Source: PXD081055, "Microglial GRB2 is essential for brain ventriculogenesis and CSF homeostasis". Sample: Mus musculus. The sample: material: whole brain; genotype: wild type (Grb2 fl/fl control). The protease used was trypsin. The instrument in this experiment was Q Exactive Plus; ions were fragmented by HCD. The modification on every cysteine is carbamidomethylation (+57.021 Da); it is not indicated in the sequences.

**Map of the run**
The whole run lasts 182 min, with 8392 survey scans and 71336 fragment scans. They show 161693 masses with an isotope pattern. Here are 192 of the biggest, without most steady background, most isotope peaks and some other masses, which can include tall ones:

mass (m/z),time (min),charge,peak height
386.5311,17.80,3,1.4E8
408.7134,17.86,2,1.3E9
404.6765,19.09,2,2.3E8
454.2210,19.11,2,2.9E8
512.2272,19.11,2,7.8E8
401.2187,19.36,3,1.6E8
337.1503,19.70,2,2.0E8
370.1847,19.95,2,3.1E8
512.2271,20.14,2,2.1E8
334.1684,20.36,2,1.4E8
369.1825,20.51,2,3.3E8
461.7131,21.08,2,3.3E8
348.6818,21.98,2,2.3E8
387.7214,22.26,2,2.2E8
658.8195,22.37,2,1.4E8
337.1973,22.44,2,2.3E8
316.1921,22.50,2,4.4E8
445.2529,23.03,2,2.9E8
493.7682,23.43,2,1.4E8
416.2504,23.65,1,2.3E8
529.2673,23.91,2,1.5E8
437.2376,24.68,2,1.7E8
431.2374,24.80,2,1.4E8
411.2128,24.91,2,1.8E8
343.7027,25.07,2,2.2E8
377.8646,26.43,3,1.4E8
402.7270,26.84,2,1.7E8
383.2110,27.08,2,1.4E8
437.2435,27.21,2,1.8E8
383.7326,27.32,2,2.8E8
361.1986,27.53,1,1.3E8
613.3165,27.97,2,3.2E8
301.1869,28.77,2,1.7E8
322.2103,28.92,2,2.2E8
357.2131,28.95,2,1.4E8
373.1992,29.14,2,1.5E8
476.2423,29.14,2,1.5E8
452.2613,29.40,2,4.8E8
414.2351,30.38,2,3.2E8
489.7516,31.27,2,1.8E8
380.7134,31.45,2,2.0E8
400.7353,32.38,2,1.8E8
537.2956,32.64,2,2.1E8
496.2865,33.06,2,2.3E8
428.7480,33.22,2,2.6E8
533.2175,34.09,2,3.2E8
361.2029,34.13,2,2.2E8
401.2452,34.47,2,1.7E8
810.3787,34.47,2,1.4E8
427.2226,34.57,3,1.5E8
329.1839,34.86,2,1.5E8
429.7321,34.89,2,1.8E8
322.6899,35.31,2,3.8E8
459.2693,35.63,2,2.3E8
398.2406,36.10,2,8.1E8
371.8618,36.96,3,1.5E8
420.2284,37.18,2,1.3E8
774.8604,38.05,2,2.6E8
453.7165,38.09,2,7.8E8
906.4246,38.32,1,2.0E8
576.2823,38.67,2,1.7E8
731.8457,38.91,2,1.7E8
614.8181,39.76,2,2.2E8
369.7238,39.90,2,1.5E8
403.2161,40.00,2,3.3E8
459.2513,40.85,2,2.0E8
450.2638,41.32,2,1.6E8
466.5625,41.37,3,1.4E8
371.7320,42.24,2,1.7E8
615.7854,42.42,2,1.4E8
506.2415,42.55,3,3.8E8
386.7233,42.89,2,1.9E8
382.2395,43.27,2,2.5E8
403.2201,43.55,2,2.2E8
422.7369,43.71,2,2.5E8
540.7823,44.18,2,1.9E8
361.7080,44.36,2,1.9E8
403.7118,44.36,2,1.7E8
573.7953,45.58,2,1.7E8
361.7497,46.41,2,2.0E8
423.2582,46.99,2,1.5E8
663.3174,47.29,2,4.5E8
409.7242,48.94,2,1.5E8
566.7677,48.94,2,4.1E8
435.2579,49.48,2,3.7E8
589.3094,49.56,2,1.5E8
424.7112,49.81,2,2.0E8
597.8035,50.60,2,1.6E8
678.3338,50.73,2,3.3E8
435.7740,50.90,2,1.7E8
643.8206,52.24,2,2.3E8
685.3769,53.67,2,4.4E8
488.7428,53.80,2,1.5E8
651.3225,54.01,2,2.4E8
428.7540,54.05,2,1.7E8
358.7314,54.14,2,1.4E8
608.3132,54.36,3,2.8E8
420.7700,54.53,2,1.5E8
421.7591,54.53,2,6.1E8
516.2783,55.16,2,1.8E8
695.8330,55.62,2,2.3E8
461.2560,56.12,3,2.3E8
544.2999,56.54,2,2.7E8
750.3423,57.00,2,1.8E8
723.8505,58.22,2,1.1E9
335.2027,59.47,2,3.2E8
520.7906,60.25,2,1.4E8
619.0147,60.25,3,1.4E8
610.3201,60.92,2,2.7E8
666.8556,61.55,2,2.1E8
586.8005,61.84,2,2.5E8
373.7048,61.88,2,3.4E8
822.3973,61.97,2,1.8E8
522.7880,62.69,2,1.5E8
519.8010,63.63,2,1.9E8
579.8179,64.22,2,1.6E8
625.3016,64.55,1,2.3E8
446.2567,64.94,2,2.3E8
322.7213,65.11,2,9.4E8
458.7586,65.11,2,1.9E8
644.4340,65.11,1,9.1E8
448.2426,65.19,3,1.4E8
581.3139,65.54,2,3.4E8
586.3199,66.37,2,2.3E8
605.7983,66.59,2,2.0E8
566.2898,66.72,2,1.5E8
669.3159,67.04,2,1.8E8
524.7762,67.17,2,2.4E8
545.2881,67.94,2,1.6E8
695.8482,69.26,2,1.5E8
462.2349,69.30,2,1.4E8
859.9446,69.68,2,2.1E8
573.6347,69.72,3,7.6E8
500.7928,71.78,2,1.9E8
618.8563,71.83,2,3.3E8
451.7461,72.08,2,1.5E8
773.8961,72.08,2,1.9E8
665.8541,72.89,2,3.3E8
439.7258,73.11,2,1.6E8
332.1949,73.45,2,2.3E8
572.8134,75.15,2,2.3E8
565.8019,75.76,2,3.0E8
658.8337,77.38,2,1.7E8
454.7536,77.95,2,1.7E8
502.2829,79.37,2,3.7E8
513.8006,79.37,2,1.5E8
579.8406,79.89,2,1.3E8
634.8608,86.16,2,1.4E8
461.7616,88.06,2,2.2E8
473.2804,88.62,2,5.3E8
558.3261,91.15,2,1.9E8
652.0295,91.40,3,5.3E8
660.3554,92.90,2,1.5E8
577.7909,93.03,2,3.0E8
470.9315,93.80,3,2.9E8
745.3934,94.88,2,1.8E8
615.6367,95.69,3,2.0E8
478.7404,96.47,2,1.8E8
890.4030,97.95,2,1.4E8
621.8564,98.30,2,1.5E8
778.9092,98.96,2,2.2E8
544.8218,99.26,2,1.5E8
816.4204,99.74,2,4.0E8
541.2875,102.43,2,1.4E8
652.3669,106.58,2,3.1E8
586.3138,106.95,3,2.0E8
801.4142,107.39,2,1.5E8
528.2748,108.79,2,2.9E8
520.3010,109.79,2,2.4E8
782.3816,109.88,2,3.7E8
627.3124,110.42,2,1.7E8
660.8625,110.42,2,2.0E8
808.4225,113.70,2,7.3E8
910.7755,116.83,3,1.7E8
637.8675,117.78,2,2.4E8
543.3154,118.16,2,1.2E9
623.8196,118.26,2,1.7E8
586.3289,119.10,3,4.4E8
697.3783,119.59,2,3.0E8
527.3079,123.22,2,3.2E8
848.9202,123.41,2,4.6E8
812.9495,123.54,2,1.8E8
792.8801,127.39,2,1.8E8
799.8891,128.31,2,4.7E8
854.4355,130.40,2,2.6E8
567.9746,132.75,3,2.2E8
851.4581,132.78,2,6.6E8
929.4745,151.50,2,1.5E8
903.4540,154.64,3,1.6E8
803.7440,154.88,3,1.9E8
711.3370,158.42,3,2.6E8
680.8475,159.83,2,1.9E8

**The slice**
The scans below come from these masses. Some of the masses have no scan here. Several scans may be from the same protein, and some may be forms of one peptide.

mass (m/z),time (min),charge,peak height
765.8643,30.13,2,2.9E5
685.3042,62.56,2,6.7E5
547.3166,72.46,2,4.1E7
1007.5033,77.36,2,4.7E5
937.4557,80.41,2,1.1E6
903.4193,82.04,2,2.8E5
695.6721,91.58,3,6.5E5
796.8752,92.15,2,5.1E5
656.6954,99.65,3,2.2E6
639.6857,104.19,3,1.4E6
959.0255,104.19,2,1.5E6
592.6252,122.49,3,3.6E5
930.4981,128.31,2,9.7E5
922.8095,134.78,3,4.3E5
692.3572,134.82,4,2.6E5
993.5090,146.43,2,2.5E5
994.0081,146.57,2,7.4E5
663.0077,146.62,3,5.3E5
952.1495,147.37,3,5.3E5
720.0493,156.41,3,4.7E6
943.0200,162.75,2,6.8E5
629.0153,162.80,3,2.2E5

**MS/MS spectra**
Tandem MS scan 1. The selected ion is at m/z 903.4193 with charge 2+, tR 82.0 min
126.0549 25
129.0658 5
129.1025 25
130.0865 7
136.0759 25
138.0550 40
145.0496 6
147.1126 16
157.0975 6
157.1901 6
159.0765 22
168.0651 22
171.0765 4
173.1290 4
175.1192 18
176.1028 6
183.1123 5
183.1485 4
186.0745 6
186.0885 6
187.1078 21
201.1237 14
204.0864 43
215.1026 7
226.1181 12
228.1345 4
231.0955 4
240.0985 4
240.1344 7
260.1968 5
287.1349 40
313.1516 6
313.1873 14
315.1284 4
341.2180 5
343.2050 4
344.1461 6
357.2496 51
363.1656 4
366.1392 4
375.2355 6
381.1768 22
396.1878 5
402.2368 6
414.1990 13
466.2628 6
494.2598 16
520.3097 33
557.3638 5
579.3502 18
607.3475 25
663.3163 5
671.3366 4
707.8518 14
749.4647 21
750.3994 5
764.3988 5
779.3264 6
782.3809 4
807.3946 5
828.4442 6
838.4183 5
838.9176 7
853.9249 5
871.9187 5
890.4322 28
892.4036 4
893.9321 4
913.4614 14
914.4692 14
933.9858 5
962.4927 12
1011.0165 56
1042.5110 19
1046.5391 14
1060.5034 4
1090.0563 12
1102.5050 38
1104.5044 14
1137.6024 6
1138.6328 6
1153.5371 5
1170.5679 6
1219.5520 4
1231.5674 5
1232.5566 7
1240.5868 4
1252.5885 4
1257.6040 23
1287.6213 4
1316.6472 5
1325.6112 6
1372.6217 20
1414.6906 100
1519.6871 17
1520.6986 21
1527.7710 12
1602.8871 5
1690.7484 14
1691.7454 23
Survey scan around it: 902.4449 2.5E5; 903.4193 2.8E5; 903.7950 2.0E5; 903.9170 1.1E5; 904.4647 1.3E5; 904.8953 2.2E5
Call: TGQFDSQEYTEYPLK - very strong, 99%
Assignments:
357.2496 → y3
287.1349 → b3
520.3097 → y4
129.1025 → y1-H2O
136.0759 → immonium Y
1257.6040 → y10
159.0765 → b2
1520.6986 → y12 M+1
1372.6217 → y11
1042.5110 → y8
1519.6871 → y12
147.1126 → y1
914.4692 → y7 M+1
913.4614 → y7
130.0865 → y1-NH3
1170.5679 → y9
750.3994 → y6
1153.5371 → y9-NH3
260.1968 → y2
1240.5868 → y10-NH3

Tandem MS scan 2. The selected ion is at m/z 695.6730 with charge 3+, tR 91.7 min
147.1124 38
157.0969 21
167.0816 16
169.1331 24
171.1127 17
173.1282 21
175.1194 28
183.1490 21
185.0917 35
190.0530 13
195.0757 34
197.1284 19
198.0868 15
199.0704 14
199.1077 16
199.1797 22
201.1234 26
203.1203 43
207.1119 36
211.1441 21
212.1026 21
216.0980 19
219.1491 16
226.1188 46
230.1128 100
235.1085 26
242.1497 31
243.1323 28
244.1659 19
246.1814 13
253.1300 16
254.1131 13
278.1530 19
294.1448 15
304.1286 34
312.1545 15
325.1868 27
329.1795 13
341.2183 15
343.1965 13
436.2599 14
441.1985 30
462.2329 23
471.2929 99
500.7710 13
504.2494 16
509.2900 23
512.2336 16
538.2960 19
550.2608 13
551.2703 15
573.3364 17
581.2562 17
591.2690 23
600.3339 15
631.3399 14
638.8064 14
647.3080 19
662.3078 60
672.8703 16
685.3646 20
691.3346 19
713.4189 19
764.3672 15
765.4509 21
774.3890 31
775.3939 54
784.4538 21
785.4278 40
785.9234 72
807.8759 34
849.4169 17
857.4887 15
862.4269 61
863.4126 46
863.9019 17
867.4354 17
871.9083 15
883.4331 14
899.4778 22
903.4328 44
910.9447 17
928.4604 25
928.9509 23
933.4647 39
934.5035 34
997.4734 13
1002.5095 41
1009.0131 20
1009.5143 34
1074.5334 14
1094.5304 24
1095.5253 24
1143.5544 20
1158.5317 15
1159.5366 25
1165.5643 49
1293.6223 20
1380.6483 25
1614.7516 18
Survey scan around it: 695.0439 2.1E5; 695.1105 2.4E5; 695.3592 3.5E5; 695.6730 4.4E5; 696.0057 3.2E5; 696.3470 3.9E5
Call: TQLQSFSQYVENRPEMK - very strong, 99%
Assignments:
230.1128 → b2
1165.5643 → y9
903.4328 → y7
1002.5095 → y8
147.1124 → y1
807.8759 → y13²⁺
774.3890 → y6
325.1868 → b3-H2O
928.4604 → y15²⁺
1380.6483 → y11
212.1026 → b2-H2O
1293.6223 → y10
278.1530 → y2
647.3080 → y10²⁺
1614.7516 → y13
504.2494 → y4
871.9083 → y14²⁺
764.3672 → y12²⁺
638.8064 → y10-NH3²⁺
343.1965 → b3
329.1795 → internal-LQS

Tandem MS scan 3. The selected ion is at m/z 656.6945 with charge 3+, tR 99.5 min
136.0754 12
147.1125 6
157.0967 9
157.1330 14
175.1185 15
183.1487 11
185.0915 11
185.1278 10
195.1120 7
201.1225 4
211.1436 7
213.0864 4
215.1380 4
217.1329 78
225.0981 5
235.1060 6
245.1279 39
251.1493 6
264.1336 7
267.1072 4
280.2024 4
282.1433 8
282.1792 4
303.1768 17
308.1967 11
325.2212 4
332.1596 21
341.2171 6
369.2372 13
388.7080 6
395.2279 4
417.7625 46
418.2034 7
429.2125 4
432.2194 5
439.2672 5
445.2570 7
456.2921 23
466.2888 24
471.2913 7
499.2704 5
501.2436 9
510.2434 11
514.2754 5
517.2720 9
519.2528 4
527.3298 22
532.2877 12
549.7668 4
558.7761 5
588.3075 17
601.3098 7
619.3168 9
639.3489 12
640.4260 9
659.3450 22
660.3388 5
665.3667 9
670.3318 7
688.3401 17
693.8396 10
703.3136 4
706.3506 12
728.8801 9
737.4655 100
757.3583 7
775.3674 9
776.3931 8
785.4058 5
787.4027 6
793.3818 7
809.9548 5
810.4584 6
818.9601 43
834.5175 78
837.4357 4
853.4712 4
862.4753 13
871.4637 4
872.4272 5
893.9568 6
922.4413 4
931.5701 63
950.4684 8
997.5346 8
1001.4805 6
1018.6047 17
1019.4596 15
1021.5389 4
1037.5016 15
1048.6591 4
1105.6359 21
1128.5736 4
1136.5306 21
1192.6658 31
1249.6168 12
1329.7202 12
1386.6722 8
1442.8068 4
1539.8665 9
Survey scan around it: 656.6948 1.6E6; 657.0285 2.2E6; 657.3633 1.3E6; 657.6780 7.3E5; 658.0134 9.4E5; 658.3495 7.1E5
Call: PFSPPIHSSSPPPIAPLAR - very strong, 99%
Assignments:
737.4655 → y7
217.1329 → a2
834.5175 → y8
931.5701 → y9
417.7625 → y8²⁺
818.9601 → y16²⁺
245.1279 → b2
1192.6658 → y12
466.2888 → y9²⁺
456.2921 → y4
527.3298 → y5
332.1596 → b3
1105.6359 → y11
1018.6047 → y10
175.1185 → y1
1037.5016 → b10
157.1330 → internal-IA-CO
369.2372 → y7²⁺
862.4753 → y17²⁺
1329.7202 → y13
639.3489 → b6
532.2877 → internal-PPIHS
308.1967 → internal-PPI
185.0915 → internal-SP
183.1487 → internal-PI-CO
185.1278 → internal-IA
665.3667 → y13²⁺
157.0967 → internal-SP-CO
619.3168 → internal-PPIHSS
1539.8665 → y15
950.4684 → b9
282.1433 → internal-SPP
195.1120 → internal-PP
445.2570 → internal-PPIH
211.1436 → internal-PI
264.1336 → internal-SPP-H2O
235.1060 → internal-FS
251.1493 → internal-IH
810.4584 → y16-H2O²⁺ M+1
388.7080 → b7²⁺
439.2672 → y4-NH3
558.7761 → b11-H2O²⁺
809.9548 → y16-H2O²⁺
432.2194 → b8²⁺
225.0981 → internal-HS
519.2528 → b10²⁺
395.2279 → internal-SPPI
1442.8068 → y14
853.4712 → y17-H2O²⁺
282.1792 → internal-PIA
429.2125 → b4

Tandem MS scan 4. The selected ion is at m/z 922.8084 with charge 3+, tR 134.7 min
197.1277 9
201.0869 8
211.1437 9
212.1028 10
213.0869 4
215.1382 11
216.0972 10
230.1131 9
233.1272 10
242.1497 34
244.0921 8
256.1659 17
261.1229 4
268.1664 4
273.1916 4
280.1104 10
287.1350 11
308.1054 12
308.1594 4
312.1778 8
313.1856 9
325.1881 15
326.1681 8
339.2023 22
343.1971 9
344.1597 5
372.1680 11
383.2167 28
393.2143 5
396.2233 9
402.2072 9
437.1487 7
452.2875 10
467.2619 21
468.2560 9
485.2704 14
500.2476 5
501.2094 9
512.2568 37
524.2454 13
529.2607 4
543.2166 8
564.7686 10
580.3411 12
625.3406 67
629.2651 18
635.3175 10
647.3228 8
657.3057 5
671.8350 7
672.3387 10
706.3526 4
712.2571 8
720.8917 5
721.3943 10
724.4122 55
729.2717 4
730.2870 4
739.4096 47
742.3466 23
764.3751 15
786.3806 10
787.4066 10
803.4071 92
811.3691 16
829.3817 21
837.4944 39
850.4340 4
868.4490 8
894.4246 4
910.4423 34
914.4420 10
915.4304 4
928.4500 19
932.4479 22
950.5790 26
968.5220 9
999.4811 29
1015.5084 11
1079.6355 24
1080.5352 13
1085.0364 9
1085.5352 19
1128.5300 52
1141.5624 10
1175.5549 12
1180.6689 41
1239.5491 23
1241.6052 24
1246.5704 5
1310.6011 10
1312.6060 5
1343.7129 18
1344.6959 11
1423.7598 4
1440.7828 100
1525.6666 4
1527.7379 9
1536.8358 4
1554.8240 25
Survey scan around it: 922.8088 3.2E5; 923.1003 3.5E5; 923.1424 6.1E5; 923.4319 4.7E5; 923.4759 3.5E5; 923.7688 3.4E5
Call: AALQTIGEDQGQNPYTELLVLEAHR - very strong, 99%
Assignments:
1440.7828 → y12
625.3406 → y5
724.4122 → y6
1180.6689 → y10
837.4944 → y7
512.2568 → y4
383.2167 → y3
950.5790 → y8
1554.8240 → y13
467.2619 → b5-H2O
1085.5352 → y19²⁺ M+1
256.1659 → b3
325.1881 → internal-LQT-H2O
485.2704 → b5
580.3411 → b6-H2O
1141.5624 → y20²⁺
313.1856 → internal-ALQ
1085.0364 → y19²⁺
343.1971 → internal-LQT
312.1778 → y2
720.8917 → y12²⁺
1423.7598 → y12-NH3
1536.8358 → y13-H2O
Likely interfering peptide: AYHEQLSVAEITNACFEPANQM[+15.9949]VK, 3+, precursor 922.77. Ions: b3 372.1680, y3 393.2143, b4 501.2094, b5 629.2651, y5 635.3175, y6 706.3526, b6 742.3466, y7 803.4071, b7 829.3817, b8 928.4500, y8 932.4479, b10 1128.5300, y10 1239.5491, b14 1527.7379

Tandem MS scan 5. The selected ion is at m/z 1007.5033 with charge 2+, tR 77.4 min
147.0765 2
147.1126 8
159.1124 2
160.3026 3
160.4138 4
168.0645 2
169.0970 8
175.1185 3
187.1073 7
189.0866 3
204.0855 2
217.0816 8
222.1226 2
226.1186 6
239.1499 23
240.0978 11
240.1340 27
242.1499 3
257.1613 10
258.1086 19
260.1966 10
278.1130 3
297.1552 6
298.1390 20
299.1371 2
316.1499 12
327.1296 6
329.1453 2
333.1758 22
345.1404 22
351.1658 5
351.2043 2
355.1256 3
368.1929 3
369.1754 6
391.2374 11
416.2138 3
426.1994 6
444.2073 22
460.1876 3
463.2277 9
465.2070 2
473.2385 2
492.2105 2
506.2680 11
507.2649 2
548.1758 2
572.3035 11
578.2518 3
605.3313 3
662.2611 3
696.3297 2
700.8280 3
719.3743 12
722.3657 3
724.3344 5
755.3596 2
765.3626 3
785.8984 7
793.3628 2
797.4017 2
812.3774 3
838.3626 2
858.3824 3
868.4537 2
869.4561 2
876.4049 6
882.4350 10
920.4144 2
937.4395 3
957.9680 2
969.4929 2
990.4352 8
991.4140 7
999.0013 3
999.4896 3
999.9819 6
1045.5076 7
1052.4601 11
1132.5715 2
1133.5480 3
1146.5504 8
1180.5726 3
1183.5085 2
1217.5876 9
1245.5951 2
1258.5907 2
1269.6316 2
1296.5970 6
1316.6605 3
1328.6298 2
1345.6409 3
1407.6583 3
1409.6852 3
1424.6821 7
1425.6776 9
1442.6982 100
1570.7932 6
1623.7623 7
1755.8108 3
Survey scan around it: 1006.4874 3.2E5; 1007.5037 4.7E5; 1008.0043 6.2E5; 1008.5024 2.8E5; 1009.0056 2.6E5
Call: VSEQKPQATYYNVDMLK - very strong, 99%
Assignments:
1442.6982 → y12
444.2073 → b4
345.1404 → internal-SEQ
298.1390 → b3-H2O
258.1086 → internal-EQ
719.3743 → y6
316.1499 → b3
506.2680 → y4
572.3035 → b5
240.0978 → internal-EQ-H2O
391.2374 → y3
882.4350 → y7
260.1966 → y2
257.1613 → internal-QK
1425.6776 → y12-NH3
1217.5876 → y10
217.0816 → internal-SE
169.0970 → b2-H2O
147.1126 → y1
1146.5504 → y9
785.8984 → y13²⁺
1045.5076 → y8
187.1073 → b2
1623.7623 → b14
1424.6821 → y12-H2O
426.1994 → b4-H2O
226.1186 → internal-PQ
297.1552 → internal-PQA
1570.7932 → y13
327.1296 → internal-SEQ-H2O
724.3344 → internal-PQATYY
416.2138 → a4
605.3313 → y5
1345.6409 → y11
460.1876 → internal-NVDM
812.3774 → b14²⁺
189.0866 → internal-SE-CO
278.1130 → internal-YN
473.2385 → internal-SEQK
159.1124 → a2
329.1453 → internal-NVD
1132.5715 → b10
696.3297 → b12-H2O²⁺
869.4561 → b8 M+1
868.4537 → b8
957.9680 → y16²⁺
969.4929 → b9
492.2105 → internal-YNVD
1328.6298 → y11-NH3

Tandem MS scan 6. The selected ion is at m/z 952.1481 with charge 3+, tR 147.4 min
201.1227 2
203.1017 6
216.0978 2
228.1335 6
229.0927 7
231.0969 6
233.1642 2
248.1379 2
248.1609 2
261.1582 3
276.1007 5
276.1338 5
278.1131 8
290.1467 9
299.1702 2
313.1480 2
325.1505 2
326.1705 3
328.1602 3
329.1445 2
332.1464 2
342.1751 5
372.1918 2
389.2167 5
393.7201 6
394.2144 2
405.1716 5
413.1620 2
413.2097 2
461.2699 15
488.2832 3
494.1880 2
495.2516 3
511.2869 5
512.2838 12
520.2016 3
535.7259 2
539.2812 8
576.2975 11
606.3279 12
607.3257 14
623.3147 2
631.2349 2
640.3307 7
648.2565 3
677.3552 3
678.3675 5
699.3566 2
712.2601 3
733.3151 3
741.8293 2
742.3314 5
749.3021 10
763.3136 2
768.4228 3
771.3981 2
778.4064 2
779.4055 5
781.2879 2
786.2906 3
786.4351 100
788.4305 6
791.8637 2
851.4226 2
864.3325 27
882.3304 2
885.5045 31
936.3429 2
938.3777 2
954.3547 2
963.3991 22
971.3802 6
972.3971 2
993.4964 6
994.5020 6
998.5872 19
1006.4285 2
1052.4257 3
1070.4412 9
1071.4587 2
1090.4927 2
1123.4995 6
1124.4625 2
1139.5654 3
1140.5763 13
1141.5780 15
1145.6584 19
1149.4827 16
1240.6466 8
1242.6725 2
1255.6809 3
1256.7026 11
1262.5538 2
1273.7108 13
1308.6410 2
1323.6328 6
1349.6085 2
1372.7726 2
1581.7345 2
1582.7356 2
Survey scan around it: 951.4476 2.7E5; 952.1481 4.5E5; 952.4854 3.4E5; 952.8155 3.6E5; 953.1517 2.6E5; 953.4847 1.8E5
Call: YNTDAM[+15.9949]STAVALNNVQFLVPIDGGVTK - very strong, 99%
Assignments:
786.4351 → y8
885.5045 → y9
1145.6584 → y11
998.5872 → y10
461.2699 → y5
1273.7108 → y12
1256.7026 → y12-NH3
576.2975 → y6
1070.4412 → b10
539.2812 → internal-PIDGGV
278.1131 → b2
229.0927 → internal-NN
393.7201 → y8²⁺
971.3802 → b9
228.1335 → internal-LN
276.1338 → internal-QF
342.1751 → internal-LNN
389.2167 → internal-QFL
768.4228 → y8-H2O
328.1602 → internal-NNV
1052.4257 → b10-H2O
261.1582 → internal-FL
712.2601 → b6
488.2832 → internal-VQFL
326.1705 → internal-PID
329.1445 → internal-DGGV
216.0978 → internal-NT
1372.7726 → y13
248.1609 → y2
233.1642 → internal-FL-CO
954.3547 → b9-NH3
1582.7356 → b15 M+1
781.2879 → b7-H2O
882.3304 → b8-H2O
248.1379 → internal-QF-CO
1124.4625 → b11-NH3
299.1702 → internal-ALN
494.1880 → b4
201.1227 → internal-VT
1581.7345 → b15

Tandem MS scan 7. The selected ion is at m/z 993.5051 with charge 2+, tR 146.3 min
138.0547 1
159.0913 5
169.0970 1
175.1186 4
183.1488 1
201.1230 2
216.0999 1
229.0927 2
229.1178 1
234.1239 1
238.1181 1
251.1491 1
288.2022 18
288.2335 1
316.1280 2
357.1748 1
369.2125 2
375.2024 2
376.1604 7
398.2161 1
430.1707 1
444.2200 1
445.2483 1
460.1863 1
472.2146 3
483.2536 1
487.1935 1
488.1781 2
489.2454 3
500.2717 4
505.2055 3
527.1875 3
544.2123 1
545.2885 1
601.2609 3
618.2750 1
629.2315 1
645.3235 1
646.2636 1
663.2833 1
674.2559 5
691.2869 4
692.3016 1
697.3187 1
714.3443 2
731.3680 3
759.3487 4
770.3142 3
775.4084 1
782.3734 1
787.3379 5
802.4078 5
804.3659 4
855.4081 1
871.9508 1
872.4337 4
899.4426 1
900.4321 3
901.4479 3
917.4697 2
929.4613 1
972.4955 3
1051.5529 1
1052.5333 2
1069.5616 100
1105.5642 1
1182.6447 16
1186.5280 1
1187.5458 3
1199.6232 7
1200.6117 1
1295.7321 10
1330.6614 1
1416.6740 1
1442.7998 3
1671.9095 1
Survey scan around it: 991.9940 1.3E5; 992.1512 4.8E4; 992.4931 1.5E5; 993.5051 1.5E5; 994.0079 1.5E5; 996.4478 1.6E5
Call: WENNFLIPGLASGSPDLR - very strong, 99%
Assignments:
1069.5616 → y11
288.2022 → y2
1182.6447 → y12
1295.7321 → y13
376.1604 → internal-NNF
159.0913 → immonium W
802.4078 → y8
787.3379 → b6-NH3
674.2559 → b5-NH3
804.3659 → b6
175.1186 → y1
691.2869 → b5
731.3680 → y7
489.2454 → internal-NNFL
1442.7998 → y14
527.1875 → b4-NH3
900.4321 → b7-NH3
505.2055 → internal-ENNF
316.1280 → b2
375.2024 → internal-NFL
1052.5333 → y11-NH3
714.3443 → y7-NH3
201.1230 → internal-DL-CO
229.0927 → internal-NN
229.1178 → internal-DL
1051.5529 → y11-H2O
483.2536 → y4-NH3
544.2123 → b4
899.4426 → b7-H2O
663.2833 → a5
430.1707 → b3

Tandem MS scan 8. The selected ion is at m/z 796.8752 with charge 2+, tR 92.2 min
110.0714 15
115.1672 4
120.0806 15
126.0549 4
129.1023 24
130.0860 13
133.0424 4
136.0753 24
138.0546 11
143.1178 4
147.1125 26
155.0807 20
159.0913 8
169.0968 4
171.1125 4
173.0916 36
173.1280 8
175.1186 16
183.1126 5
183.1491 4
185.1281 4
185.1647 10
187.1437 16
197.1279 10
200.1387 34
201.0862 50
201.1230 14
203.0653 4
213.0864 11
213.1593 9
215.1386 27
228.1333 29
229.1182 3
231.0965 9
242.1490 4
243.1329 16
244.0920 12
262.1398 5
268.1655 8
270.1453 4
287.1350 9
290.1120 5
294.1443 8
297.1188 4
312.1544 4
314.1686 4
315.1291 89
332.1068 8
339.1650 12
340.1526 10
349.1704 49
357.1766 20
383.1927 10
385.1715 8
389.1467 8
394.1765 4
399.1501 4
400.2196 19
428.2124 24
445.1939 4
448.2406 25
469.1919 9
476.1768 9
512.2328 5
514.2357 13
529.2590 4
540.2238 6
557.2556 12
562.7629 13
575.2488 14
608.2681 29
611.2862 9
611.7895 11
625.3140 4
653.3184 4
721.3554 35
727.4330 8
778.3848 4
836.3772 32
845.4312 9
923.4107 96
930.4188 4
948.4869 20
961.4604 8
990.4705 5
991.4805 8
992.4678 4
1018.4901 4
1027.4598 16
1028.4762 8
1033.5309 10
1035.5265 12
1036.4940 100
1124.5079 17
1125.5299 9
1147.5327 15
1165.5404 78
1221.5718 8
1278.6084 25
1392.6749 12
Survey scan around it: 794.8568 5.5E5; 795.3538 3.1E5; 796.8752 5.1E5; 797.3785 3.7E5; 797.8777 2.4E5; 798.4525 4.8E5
Call: AENLELSDLCVSDK - very strong, 99%
Assignments:
1036.4940 → y9
923.4107 → y8
315.1291 → b3
1165.5404 → y10
201.0862 → b2
349.1704 → y3
173.0916 → a2
721.3554 → y6
200.1387 → internal-NL-CO
836.3772 → y7
608.2681 → y5
228.1333 → internal-NL
215.1386 → internal-LE-CO
147.1125 → y1
448.2406 → y4
428.2124 → b4
129.1023 → y1-H2O
357.1766 → internal-ENL
400.2196 → a4
243.1329 → internal-LE
1147.5327 → y10-H2O
201.1230 → internal-LS
130.0860 → y1-NH3
339.1650 → internal-ENL-H2O
557.2556 → b5
244.0920 → internal-EN
1392.6749 → y12
476.1768 → internal-SDLC
287.1350 → a3
389.1467 → internal-DLC
173.1280 → internal-LS-CO
540.2238 → b5-NH3
262.1398 → y2
183.1126 → internal-LS-H2O
1018.4901 → y9-H2O
529.2590 → a5
133.0424 → immonium C(cam)
203.0653 → internal-SD
653.3184 → b6-NH3
297.1188 → b3-H2O
445.1939 → internal-ELSD
229.1182 → internal-DL

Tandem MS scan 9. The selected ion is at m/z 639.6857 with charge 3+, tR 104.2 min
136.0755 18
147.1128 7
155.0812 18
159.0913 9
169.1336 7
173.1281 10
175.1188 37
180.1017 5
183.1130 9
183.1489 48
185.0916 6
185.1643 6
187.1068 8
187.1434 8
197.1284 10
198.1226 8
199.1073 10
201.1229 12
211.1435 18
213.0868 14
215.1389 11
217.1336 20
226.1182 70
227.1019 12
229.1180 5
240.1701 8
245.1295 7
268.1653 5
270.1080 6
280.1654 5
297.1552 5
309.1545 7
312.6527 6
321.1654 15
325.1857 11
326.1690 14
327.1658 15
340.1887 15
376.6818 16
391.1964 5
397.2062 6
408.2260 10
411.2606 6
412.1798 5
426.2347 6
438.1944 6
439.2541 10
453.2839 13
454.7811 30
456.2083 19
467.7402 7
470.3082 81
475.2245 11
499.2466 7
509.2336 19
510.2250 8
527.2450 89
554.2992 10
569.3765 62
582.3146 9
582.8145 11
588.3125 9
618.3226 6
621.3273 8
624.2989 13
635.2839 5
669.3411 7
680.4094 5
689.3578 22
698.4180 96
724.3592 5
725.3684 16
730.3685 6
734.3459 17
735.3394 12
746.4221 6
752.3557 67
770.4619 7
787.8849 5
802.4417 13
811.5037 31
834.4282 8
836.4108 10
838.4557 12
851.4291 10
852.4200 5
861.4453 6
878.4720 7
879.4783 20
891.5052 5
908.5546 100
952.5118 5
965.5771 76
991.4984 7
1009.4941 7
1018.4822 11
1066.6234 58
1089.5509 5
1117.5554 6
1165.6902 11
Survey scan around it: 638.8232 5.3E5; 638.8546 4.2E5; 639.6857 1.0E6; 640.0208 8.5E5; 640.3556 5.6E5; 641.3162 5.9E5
Call: PQTEAPQVTGPIEVPVVR - very strong, 99%
Assignments:
908.5546 → y8
698.4180 → y6
527.2450 → b5
470.3082 → y4
965.5771 → y9
226.1182 → b2
752.3557 → b7
569.3765 → y5
1066.6234 → y10
183.1489 → internal-PI-CO
175.1188 → y1
811.5037 → y7
454.7811 → y8²⁺
456.2083 → b4
509.2336 → b5-H2O
211.1435 → internal-PI
155.0812 → internal-GP
734.3459 → b7-H2O
340.1887 → internal-PIE
327.1658 → b3
326.1690 → internal-EVP
453.2839 → y4-NH3
624.2989 → b6
201.1229 → internal-VT
325.1857 → internal-PQV
1165.6902 → y11
173.1281 → internal-VT-CO
197.1284 → internal-VP
851.4291 → b8
439.2541 → internal-PIEV
183.1130 → internal-VT-H2O
198.1226 → a2
499.2466 → a5
309.1545 → b3-H2O
1009.4941 → b10
169.1336 → internal-VP-CO
426.2347 → internal-PQVT
438.1944 → b4-H2O
397.2062 → internal-GPIE
680.4094 → y6-H2O
297.1552 → internal-APQ
268.1653 → internal-GPI
229.1180 → internal-EV
724.3592 → a7

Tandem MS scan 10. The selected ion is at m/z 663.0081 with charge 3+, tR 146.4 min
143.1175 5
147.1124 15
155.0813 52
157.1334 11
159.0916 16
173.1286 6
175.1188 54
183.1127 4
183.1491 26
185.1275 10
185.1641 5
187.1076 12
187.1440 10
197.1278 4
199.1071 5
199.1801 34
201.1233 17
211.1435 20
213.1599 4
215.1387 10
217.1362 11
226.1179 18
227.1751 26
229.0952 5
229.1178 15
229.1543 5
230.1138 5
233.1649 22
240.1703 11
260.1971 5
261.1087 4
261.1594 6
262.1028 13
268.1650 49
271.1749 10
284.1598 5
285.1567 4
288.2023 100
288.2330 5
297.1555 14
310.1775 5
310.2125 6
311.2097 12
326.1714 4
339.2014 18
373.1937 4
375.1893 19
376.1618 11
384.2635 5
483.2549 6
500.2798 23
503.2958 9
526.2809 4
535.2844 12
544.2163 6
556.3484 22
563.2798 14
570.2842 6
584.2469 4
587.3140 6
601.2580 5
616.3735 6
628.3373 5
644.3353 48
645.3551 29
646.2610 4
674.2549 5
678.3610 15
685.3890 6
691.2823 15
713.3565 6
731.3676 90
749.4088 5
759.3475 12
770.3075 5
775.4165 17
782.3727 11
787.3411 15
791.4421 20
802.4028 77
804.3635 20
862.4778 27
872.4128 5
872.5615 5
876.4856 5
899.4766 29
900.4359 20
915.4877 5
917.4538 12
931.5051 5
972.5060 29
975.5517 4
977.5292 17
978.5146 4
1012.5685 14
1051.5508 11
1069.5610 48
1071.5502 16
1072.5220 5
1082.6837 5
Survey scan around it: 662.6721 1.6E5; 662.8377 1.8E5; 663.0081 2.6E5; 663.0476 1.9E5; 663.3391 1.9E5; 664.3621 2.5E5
Call: WENNFLIPGLASGSPDLR as its M+1 isotope - very strong, 99%
Assignments:
288.2023 → y2
731.3676 → y7
802.4028 → y8
175.1188 → y1
155.0813 → internal-PG
268.1650 → internal-IPG
644.3353 → y6
1069.5610 → y11
199.1801 → internal-LI-CO
972.5060 → y10
227.1751 → internal-LI
183.1491 → internal-IP-CO
500.2798 → y4
233.1649 → internal-FL-CO
211.1435 → internal-IP
804.3635 → b6
339.2014 → internal-PGLA
201.1233 → internal-DL-CO
159.0916 → immonium W
787.3411 → b6-NH3
229.1178 → internal-DL
691.2823 → b5
535.2844 → y11²⁺
917.4538 → b7
376.1618 → internal-NNF
157.1334 → internal-LA-CO
1051.5508 → y11-H2O
271.1749 → y2-NH3
185.1275 → internal-LA
713.3565 → y7-H2O
544.2163 → b4
261.1594 → internal-FL
587.3140 → y5
483.2549 → y4-NH3
570.2842 → y5-NH3
915.4877 → y9
674.2549 → b5-NH3
526.2809 → y11-H2O²⁺
285.1567 → y5-H2O²⁺
326.1714 → internal-PDL

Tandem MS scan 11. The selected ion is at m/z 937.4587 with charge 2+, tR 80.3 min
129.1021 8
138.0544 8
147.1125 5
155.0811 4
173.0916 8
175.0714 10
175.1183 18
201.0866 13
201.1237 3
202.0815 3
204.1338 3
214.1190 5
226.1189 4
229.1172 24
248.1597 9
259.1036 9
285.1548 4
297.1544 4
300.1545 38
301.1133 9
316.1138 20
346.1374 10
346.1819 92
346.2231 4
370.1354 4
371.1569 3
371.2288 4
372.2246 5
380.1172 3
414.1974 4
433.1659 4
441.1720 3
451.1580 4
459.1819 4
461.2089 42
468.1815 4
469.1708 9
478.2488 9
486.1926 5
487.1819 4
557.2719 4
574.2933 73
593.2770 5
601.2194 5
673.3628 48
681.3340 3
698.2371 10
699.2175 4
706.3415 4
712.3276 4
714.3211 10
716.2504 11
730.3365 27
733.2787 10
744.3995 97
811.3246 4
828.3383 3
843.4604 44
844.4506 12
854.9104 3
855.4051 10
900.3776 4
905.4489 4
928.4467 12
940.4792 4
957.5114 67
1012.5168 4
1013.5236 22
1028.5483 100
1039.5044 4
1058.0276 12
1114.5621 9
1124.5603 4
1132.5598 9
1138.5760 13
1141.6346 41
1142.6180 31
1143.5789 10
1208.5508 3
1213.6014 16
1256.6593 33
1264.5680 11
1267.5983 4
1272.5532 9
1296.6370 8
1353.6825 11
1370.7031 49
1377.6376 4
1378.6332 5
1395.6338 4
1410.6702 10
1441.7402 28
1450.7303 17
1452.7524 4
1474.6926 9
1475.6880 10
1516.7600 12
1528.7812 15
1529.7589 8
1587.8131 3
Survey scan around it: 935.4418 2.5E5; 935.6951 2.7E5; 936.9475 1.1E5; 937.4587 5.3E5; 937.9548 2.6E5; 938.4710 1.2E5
Call: SSGNSANDLANVAVIDGNR - strong, 90%
Assignments:
1028.5483 → y10
744.3995 → y7
346.1819 → y3
574.2933 → y5
957.5114 → y9
1370.7031 → y13
673.3628 → y6
843.4604 → y8
461.2089 → y4
1141.6346 → y11
300.1545 → internal-DLA
1256.6593 → y12
1441.7402 → y14
229.1172 → internal-DL
175.1183 → y1
1528.7812 → y15
928.4467 → p-H2O²⁺
1353.6825 → y13-NH3
716.2504 → b8-NH3
175.0714 → b2
346.1374 → b4
733.2787 → b8
301.1133 → internal-AND
259.1036 → internal-SGN
601.2194 → b7-NH3
486.1926 → b6-H2O
214.1190 → internal-NV
900.3776 → b10-NH3
285.1548 → internal-ANV
487.1819 → b6-NH3
433.1659 → b5
940.4792 → y9-NH3
414.1974 → internal-ANDL
557.2719 → y5-NH3
201.1237 → internal-DL-CO
202.0815 → internal-NS
828.3383 → b9-H2O

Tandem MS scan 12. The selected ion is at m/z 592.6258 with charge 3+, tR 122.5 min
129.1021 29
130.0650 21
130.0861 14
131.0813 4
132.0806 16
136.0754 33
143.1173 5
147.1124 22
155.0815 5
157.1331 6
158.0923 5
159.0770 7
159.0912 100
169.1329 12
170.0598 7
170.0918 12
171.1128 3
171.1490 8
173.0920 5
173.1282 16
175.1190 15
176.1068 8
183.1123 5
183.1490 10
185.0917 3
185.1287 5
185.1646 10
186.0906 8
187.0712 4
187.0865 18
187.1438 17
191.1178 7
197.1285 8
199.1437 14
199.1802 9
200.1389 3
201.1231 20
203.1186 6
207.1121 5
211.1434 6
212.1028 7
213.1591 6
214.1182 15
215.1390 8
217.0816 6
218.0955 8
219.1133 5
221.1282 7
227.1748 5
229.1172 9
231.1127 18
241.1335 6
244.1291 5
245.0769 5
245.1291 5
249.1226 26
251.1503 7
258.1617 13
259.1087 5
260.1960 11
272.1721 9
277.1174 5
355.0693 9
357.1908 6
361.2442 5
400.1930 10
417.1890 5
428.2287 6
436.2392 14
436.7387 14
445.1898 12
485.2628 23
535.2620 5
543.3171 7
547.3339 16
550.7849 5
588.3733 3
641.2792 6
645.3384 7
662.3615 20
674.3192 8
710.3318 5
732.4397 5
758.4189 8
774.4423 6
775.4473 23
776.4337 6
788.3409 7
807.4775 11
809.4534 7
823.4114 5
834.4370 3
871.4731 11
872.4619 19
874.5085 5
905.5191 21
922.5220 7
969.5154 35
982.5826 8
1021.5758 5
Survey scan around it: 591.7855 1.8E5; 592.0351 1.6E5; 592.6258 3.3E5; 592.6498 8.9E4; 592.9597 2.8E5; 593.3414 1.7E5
Call: EFWVNMPNLM[+15.9949]THLK - very strong, 98%
Assignments:
159.0912 → immonium W
969.5154 → y8
129.1021 → y1-H2O
249.1226 → a2
485.2628 → y8²⁺
147.1124 → y1
905.5191 → y8-CH4SO
872.4619 → y7
436.7387 → y7²⁺
130.0861 → y1-NH3
445.1898 → b3-H2O
260.1960 → y2
758.4189 → y6
645.3384 → y5
710.3318 → internal-PNLM[+15.9949]TH
259.1087 → b2-H2O
277.1174 → b2
550.7849 → y9²⁺
Likely interfering peptide: LPVDEEAFVIDFKPR, 3+, precursor 592.32. Ions: y1 175.1190, b2 211.1434, y2 272.1721, y4 547.3339, y5 662.3615, y6 775.4473, y7 874.5085, y8 1021.5758

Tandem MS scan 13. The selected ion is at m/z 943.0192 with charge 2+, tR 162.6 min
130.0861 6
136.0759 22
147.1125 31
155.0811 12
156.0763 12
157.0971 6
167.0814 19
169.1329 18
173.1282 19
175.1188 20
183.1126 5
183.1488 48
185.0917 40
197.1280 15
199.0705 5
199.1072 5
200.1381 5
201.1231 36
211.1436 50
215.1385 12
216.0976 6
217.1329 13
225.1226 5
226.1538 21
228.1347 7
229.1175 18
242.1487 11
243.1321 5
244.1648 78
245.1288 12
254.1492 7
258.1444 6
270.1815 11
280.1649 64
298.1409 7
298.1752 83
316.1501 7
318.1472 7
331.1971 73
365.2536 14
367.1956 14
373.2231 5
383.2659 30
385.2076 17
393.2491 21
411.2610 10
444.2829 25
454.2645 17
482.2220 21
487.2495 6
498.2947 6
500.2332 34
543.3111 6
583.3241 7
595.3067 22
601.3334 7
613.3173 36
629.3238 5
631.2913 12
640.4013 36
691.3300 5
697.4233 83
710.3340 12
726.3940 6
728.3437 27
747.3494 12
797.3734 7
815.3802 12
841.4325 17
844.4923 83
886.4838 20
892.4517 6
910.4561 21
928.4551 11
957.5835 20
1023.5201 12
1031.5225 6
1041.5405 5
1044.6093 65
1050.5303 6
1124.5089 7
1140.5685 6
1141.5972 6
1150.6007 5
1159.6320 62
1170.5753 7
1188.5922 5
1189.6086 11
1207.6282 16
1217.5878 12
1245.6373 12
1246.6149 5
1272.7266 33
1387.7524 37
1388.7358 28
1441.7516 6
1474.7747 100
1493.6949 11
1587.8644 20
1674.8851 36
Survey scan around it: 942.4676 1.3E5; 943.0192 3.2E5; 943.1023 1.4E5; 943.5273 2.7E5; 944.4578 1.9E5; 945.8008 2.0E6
Call: LPSISDLDSIFGPVLSPK - very strong, 99%
Assignments:
1474.7747 → y14
298.1752 → b3
697.4233 → y7
844.4923 → y8
244.1648 → y2
331.1971 → y3
1044.6093 → y10
280.1649 → b3-H2O
1159.6320 → y11
211.1436 → b2
183.1488 → a2
185.0917 → internal-PS
1387.7524 → y13
1674.8851 → y16
640.4013 → y6
613.3173 → b6
201.1231 → internal-SI
500.2332 → internal-PSISD
1272.7266 → y12
147.1125 → y1
383.2659 → a4
444.2829 → y4
595.3067 → b6-H2O
226.1538 → y2-H2O
393.2491 → b4-H2O
910.4561 → b9-H2O
886.4838 → y17²⁺
957.5835 → y9
1587.8644 → y15
167.0814 → internal-PS-H2O
173.1282 → internal-SI-CO
169.1329 → internal-PV-CO
229.1175 → internal-DL
385.2076 → internal-PSIS
841.4325 → b8
197.1280 → internal-PV
1023.5201 → b10-H2O
155.0811 → internal-GP
1245.6373 → b12
928.4551 → b9
270.1815 → a3
411.2610 → b4
254.1492 → internal-GPV
298.1409 → internal-ISD-H2O
316.1501 → internal-ISD
157.0971 → internal-PS-CO
1441.7516 → b14
130.0861 → y1-NH3
726.3940 → b7
498.2947 → b5
183.1126 → internal-SI-H2O
1188.5922 → b11
1041.5405 → b10

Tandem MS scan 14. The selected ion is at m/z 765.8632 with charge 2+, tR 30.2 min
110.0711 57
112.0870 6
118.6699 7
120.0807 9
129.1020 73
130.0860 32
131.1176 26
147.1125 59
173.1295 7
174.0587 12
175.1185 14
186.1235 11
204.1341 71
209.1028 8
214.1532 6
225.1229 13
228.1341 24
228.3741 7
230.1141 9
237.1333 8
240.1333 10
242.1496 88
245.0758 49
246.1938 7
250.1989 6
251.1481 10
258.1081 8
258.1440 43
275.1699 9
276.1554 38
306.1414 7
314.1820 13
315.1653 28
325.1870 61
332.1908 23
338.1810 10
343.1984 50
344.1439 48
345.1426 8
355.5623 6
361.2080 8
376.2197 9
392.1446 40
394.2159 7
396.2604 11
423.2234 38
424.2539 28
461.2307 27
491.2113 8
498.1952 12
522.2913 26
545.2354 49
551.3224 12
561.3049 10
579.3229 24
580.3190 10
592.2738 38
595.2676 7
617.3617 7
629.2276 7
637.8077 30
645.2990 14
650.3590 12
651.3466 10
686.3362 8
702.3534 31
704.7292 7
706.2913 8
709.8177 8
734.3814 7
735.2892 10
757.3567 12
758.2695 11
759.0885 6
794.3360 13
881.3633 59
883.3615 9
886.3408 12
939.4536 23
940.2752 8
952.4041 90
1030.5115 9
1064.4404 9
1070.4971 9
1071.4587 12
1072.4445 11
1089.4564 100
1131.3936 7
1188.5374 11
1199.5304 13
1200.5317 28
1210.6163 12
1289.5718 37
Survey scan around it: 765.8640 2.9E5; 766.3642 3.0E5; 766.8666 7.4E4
Call: LQTVHASSDMEQGK - very strong, 99%
Assignments:
1089.4564 → y10
952.4041 → y9
242.1496 → b2
129.1020 → y1-H2O
204.1341 → y2
325.1870 → b3-H2O
147.1125 → y1
881.3633 → y8
110.0711 → immonium H
343.1984 → b3
545.2354 → y10²⁺
592.2738 → y5
1289.5718 → y12
130.0860 → y1-NH3
424.2539 → b4-H2O
315.1653 → y3-NH3
461.2307 → y4
579.3229 → b5
939.4536 → b9
332.1908 → y3
645.2990 → y12²⁺
225.1229 → b2-NH3
1199.5304 → b11
314.1820 → y3-H2O
794.3360 → y7
1071.4587 → y10-H2O
650.3590 → b6
757.3567 → p-NH3²⁺
1188.5374 → y11
1072.4445 → y10-NH3
186.1235 → y2-H2O
338.1810 → internal-TVH
561.3049 → b5-H2O
1070.4971 → b10
230.1141 → internal-QT
237.1333 → internal-VH
209.1028 → internal-HA
258.1081 → internal-EQ
214.1532 → a2

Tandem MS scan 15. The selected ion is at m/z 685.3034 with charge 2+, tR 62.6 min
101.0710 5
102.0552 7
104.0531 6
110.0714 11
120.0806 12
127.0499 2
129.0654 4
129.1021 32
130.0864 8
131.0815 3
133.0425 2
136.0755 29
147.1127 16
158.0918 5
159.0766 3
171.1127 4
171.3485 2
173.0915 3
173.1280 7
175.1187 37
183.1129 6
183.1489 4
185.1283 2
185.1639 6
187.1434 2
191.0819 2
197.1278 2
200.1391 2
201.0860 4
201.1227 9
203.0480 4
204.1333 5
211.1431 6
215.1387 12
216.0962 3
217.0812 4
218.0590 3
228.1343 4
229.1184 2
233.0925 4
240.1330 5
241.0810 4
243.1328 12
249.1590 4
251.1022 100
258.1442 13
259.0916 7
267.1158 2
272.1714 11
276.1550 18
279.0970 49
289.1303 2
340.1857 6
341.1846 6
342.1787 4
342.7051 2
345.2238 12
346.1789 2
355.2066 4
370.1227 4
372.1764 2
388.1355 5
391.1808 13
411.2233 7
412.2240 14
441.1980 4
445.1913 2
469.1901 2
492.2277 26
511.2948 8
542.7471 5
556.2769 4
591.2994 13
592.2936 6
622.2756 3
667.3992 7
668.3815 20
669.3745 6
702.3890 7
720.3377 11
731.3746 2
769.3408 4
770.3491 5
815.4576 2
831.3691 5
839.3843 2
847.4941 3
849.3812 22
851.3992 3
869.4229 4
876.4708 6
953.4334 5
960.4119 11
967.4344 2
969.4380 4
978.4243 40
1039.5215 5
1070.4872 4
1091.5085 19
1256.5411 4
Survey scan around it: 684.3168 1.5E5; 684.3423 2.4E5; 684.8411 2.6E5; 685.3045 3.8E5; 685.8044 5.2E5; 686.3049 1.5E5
Call: DYIEEEVTDEK - very strong, 99%
Assignments:
251.1022 → a2
279.0970 → b2
978.4243 → y8
129.1021 → y1-H2O
136.0755 → immonium Y
492.2277 → y4
849.3812 → y7
1091.5085 → y9
276.1550 → y2
147.1127 → y1
591.2994 → y5
258.1442 → y2-H2O
391.1808 → y3
215.1387 → internal-IE-CO
243.1328 → internal-IE
720.3377 → y6
960.4119 → y8-H2O
201.1227 → internal-VT
130.0864 → y1-NH3
102.0552 → immonium E
259.0916 → internal-EE
173.1280 → internal-VT-CO
183.1129 → internal-VT-H2O
388.1355 → internal-EEE
831.3691 → y7-H2O
370.1227 → internal-EEE-H2O
217.0812 → internal-TD
241.0810 → internal-EE-H2O
229.1184 → internal-EV
372.1764 → internal-IEE
445.1913 → internal-EVTD

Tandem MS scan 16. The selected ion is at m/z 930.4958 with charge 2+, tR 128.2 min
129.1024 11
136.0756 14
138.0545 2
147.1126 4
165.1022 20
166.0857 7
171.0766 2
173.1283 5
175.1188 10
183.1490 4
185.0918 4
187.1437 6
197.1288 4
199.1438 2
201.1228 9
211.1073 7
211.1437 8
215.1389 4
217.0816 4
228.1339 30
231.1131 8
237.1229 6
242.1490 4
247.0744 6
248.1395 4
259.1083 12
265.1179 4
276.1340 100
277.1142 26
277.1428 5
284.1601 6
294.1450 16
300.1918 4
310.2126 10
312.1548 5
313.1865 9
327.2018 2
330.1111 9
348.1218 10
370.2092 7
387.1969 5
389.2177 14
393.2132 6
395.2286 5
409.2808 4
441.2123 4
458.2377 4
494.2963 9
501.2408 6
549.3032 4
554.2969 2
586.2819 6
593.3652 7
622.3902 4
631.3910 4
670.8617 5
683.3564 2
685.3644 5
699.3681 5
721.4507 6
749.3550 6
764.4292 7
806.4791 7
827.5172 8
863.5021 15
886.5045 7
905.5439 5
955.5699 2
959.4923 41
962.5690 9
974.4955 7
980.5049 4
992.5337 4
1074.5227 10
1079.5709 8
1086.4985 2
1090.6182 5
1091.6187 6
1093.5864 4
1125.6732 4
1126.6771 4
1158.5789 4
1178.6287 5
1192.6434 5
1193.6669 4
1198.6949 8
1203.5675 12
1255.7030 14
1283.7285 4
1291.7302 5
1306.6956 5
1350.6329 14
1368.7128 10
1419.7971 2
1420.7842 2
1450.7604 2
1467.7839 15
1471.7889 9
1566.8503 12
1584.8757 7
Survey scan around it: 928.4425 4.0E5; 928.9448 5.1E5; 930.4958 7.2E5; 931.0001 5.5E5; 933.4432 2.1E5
Call: FQLSEGPSKPSPLVVQF - very strong, 99%
Assignments:
276.1340 → b2
294.1450 → y2
1467.7839 → b14
389.2177 → b3
1255.7030 → y12
259.1083 → b2-NH3
1566.8503 → b15
310.2126 → internal-PLV
1368.7128 → b13
1471.7889 → y14
494.2963 → internal-PSPLV
313.1865 → internal-PSK
166.0857 → y1
974.4955 → b9
370.2092 → internal-GPSK
886.5045 → y8
593.3652 → internal-PSPLVV
1584.8757 → y15
393.2132 → y3
395.2286 → internal-PSPL
1158.5789 → b11
409.2808 → internal-PLVV
458.2377 → b4-H2O
248.1395 → a2
327.2018 → internal-VVQ
1450.7604 → b14-NH3

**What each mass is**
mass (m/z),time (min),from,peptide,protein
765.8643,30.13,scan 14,LQTVHASSDMEQGK,Ehbp1
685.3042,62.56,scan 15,DYIEEEVTDEK,Rab3gap1
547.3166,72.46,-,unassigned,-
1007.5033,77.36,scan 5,VSEQKPQATYYNVDMLK,Sgip1
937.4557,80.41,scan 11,SSGNSANDLANVAVIDGNR,Elp1
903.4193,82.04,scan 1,TGQFDSQEYTEYPLK,Mdga2
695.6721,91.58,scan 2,TQLQSFSQYVENRPEMK,Ehbp1
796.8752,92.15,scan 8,AENLELSDLCVSDK,Ehbp1
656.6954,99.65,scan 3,PFSPPIHSSSPPPIAPLAR,Sgip1
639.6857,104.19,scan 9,PQTEAPQVTGPIEVPVVR,Crip2
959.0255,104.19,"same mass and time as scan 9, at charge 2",PQTEAPQVTGPIEVPVVR,Crip2
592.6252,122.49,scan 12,EFWVNMPNLM[+15.9949]THLK,Sgip1
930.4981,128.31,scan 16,FQLSEGPSKPSPLVVQF,Sgip1
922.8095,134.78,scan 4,AALQTIGEDQGQNPYTELLVLEAHR,Wdr41
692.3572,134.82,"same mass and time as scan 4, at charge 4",AALQTIGEDQGQNPYTELLVLEAHR,Wdr41
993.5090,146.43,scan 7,WENNFLIPGLASGSPDLR,Rab3gap1
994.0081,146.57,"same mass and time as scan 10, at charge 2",WENNFLIPGLASGSPDLR as its M+1 isotope,Rab3gap1
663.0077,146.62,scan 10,WENNFLIPGLASGSPDLR as its M+1 isotope,Rab3gap1
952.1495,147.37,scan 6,YNTDAM[+15.9949]STAVALNNVQFLVPIDGGVTK,Sgip1
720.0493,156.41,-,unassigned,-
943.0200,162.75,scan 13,LPSISDLDSIFGPVLSPK,Sgip1
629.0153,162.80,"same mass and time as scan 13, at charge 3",LPSISDLDSIFGPVLSPK,Sgip1

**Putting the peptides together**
- Scans 2, 8 and 14: 3 peptides of EH domain-binding protein 1 (Ehbp1, Q69ZW3). These scans cover residues 701-714, 728-741 and 1018-1034 of its 1231 residues.
- Scans 3, 5, 6, 12, 13 and 16: 6 peptides of SH3-containing GRB2-like protein 3-interacting protein 1 (Sgip1, Q8VD37). These scans cover residues 285-302, 482-500, 622-635, 637-653, 687-713 and 753-769 of its 806 residues.
- Scans 7, 10 and 15: 2 peptides of Rab3 GTPase-activating protein catalytic subunit (Rab3gap1, Q80UJ7). These scans cover residues 491-508 and 706-716 of its 981 residues.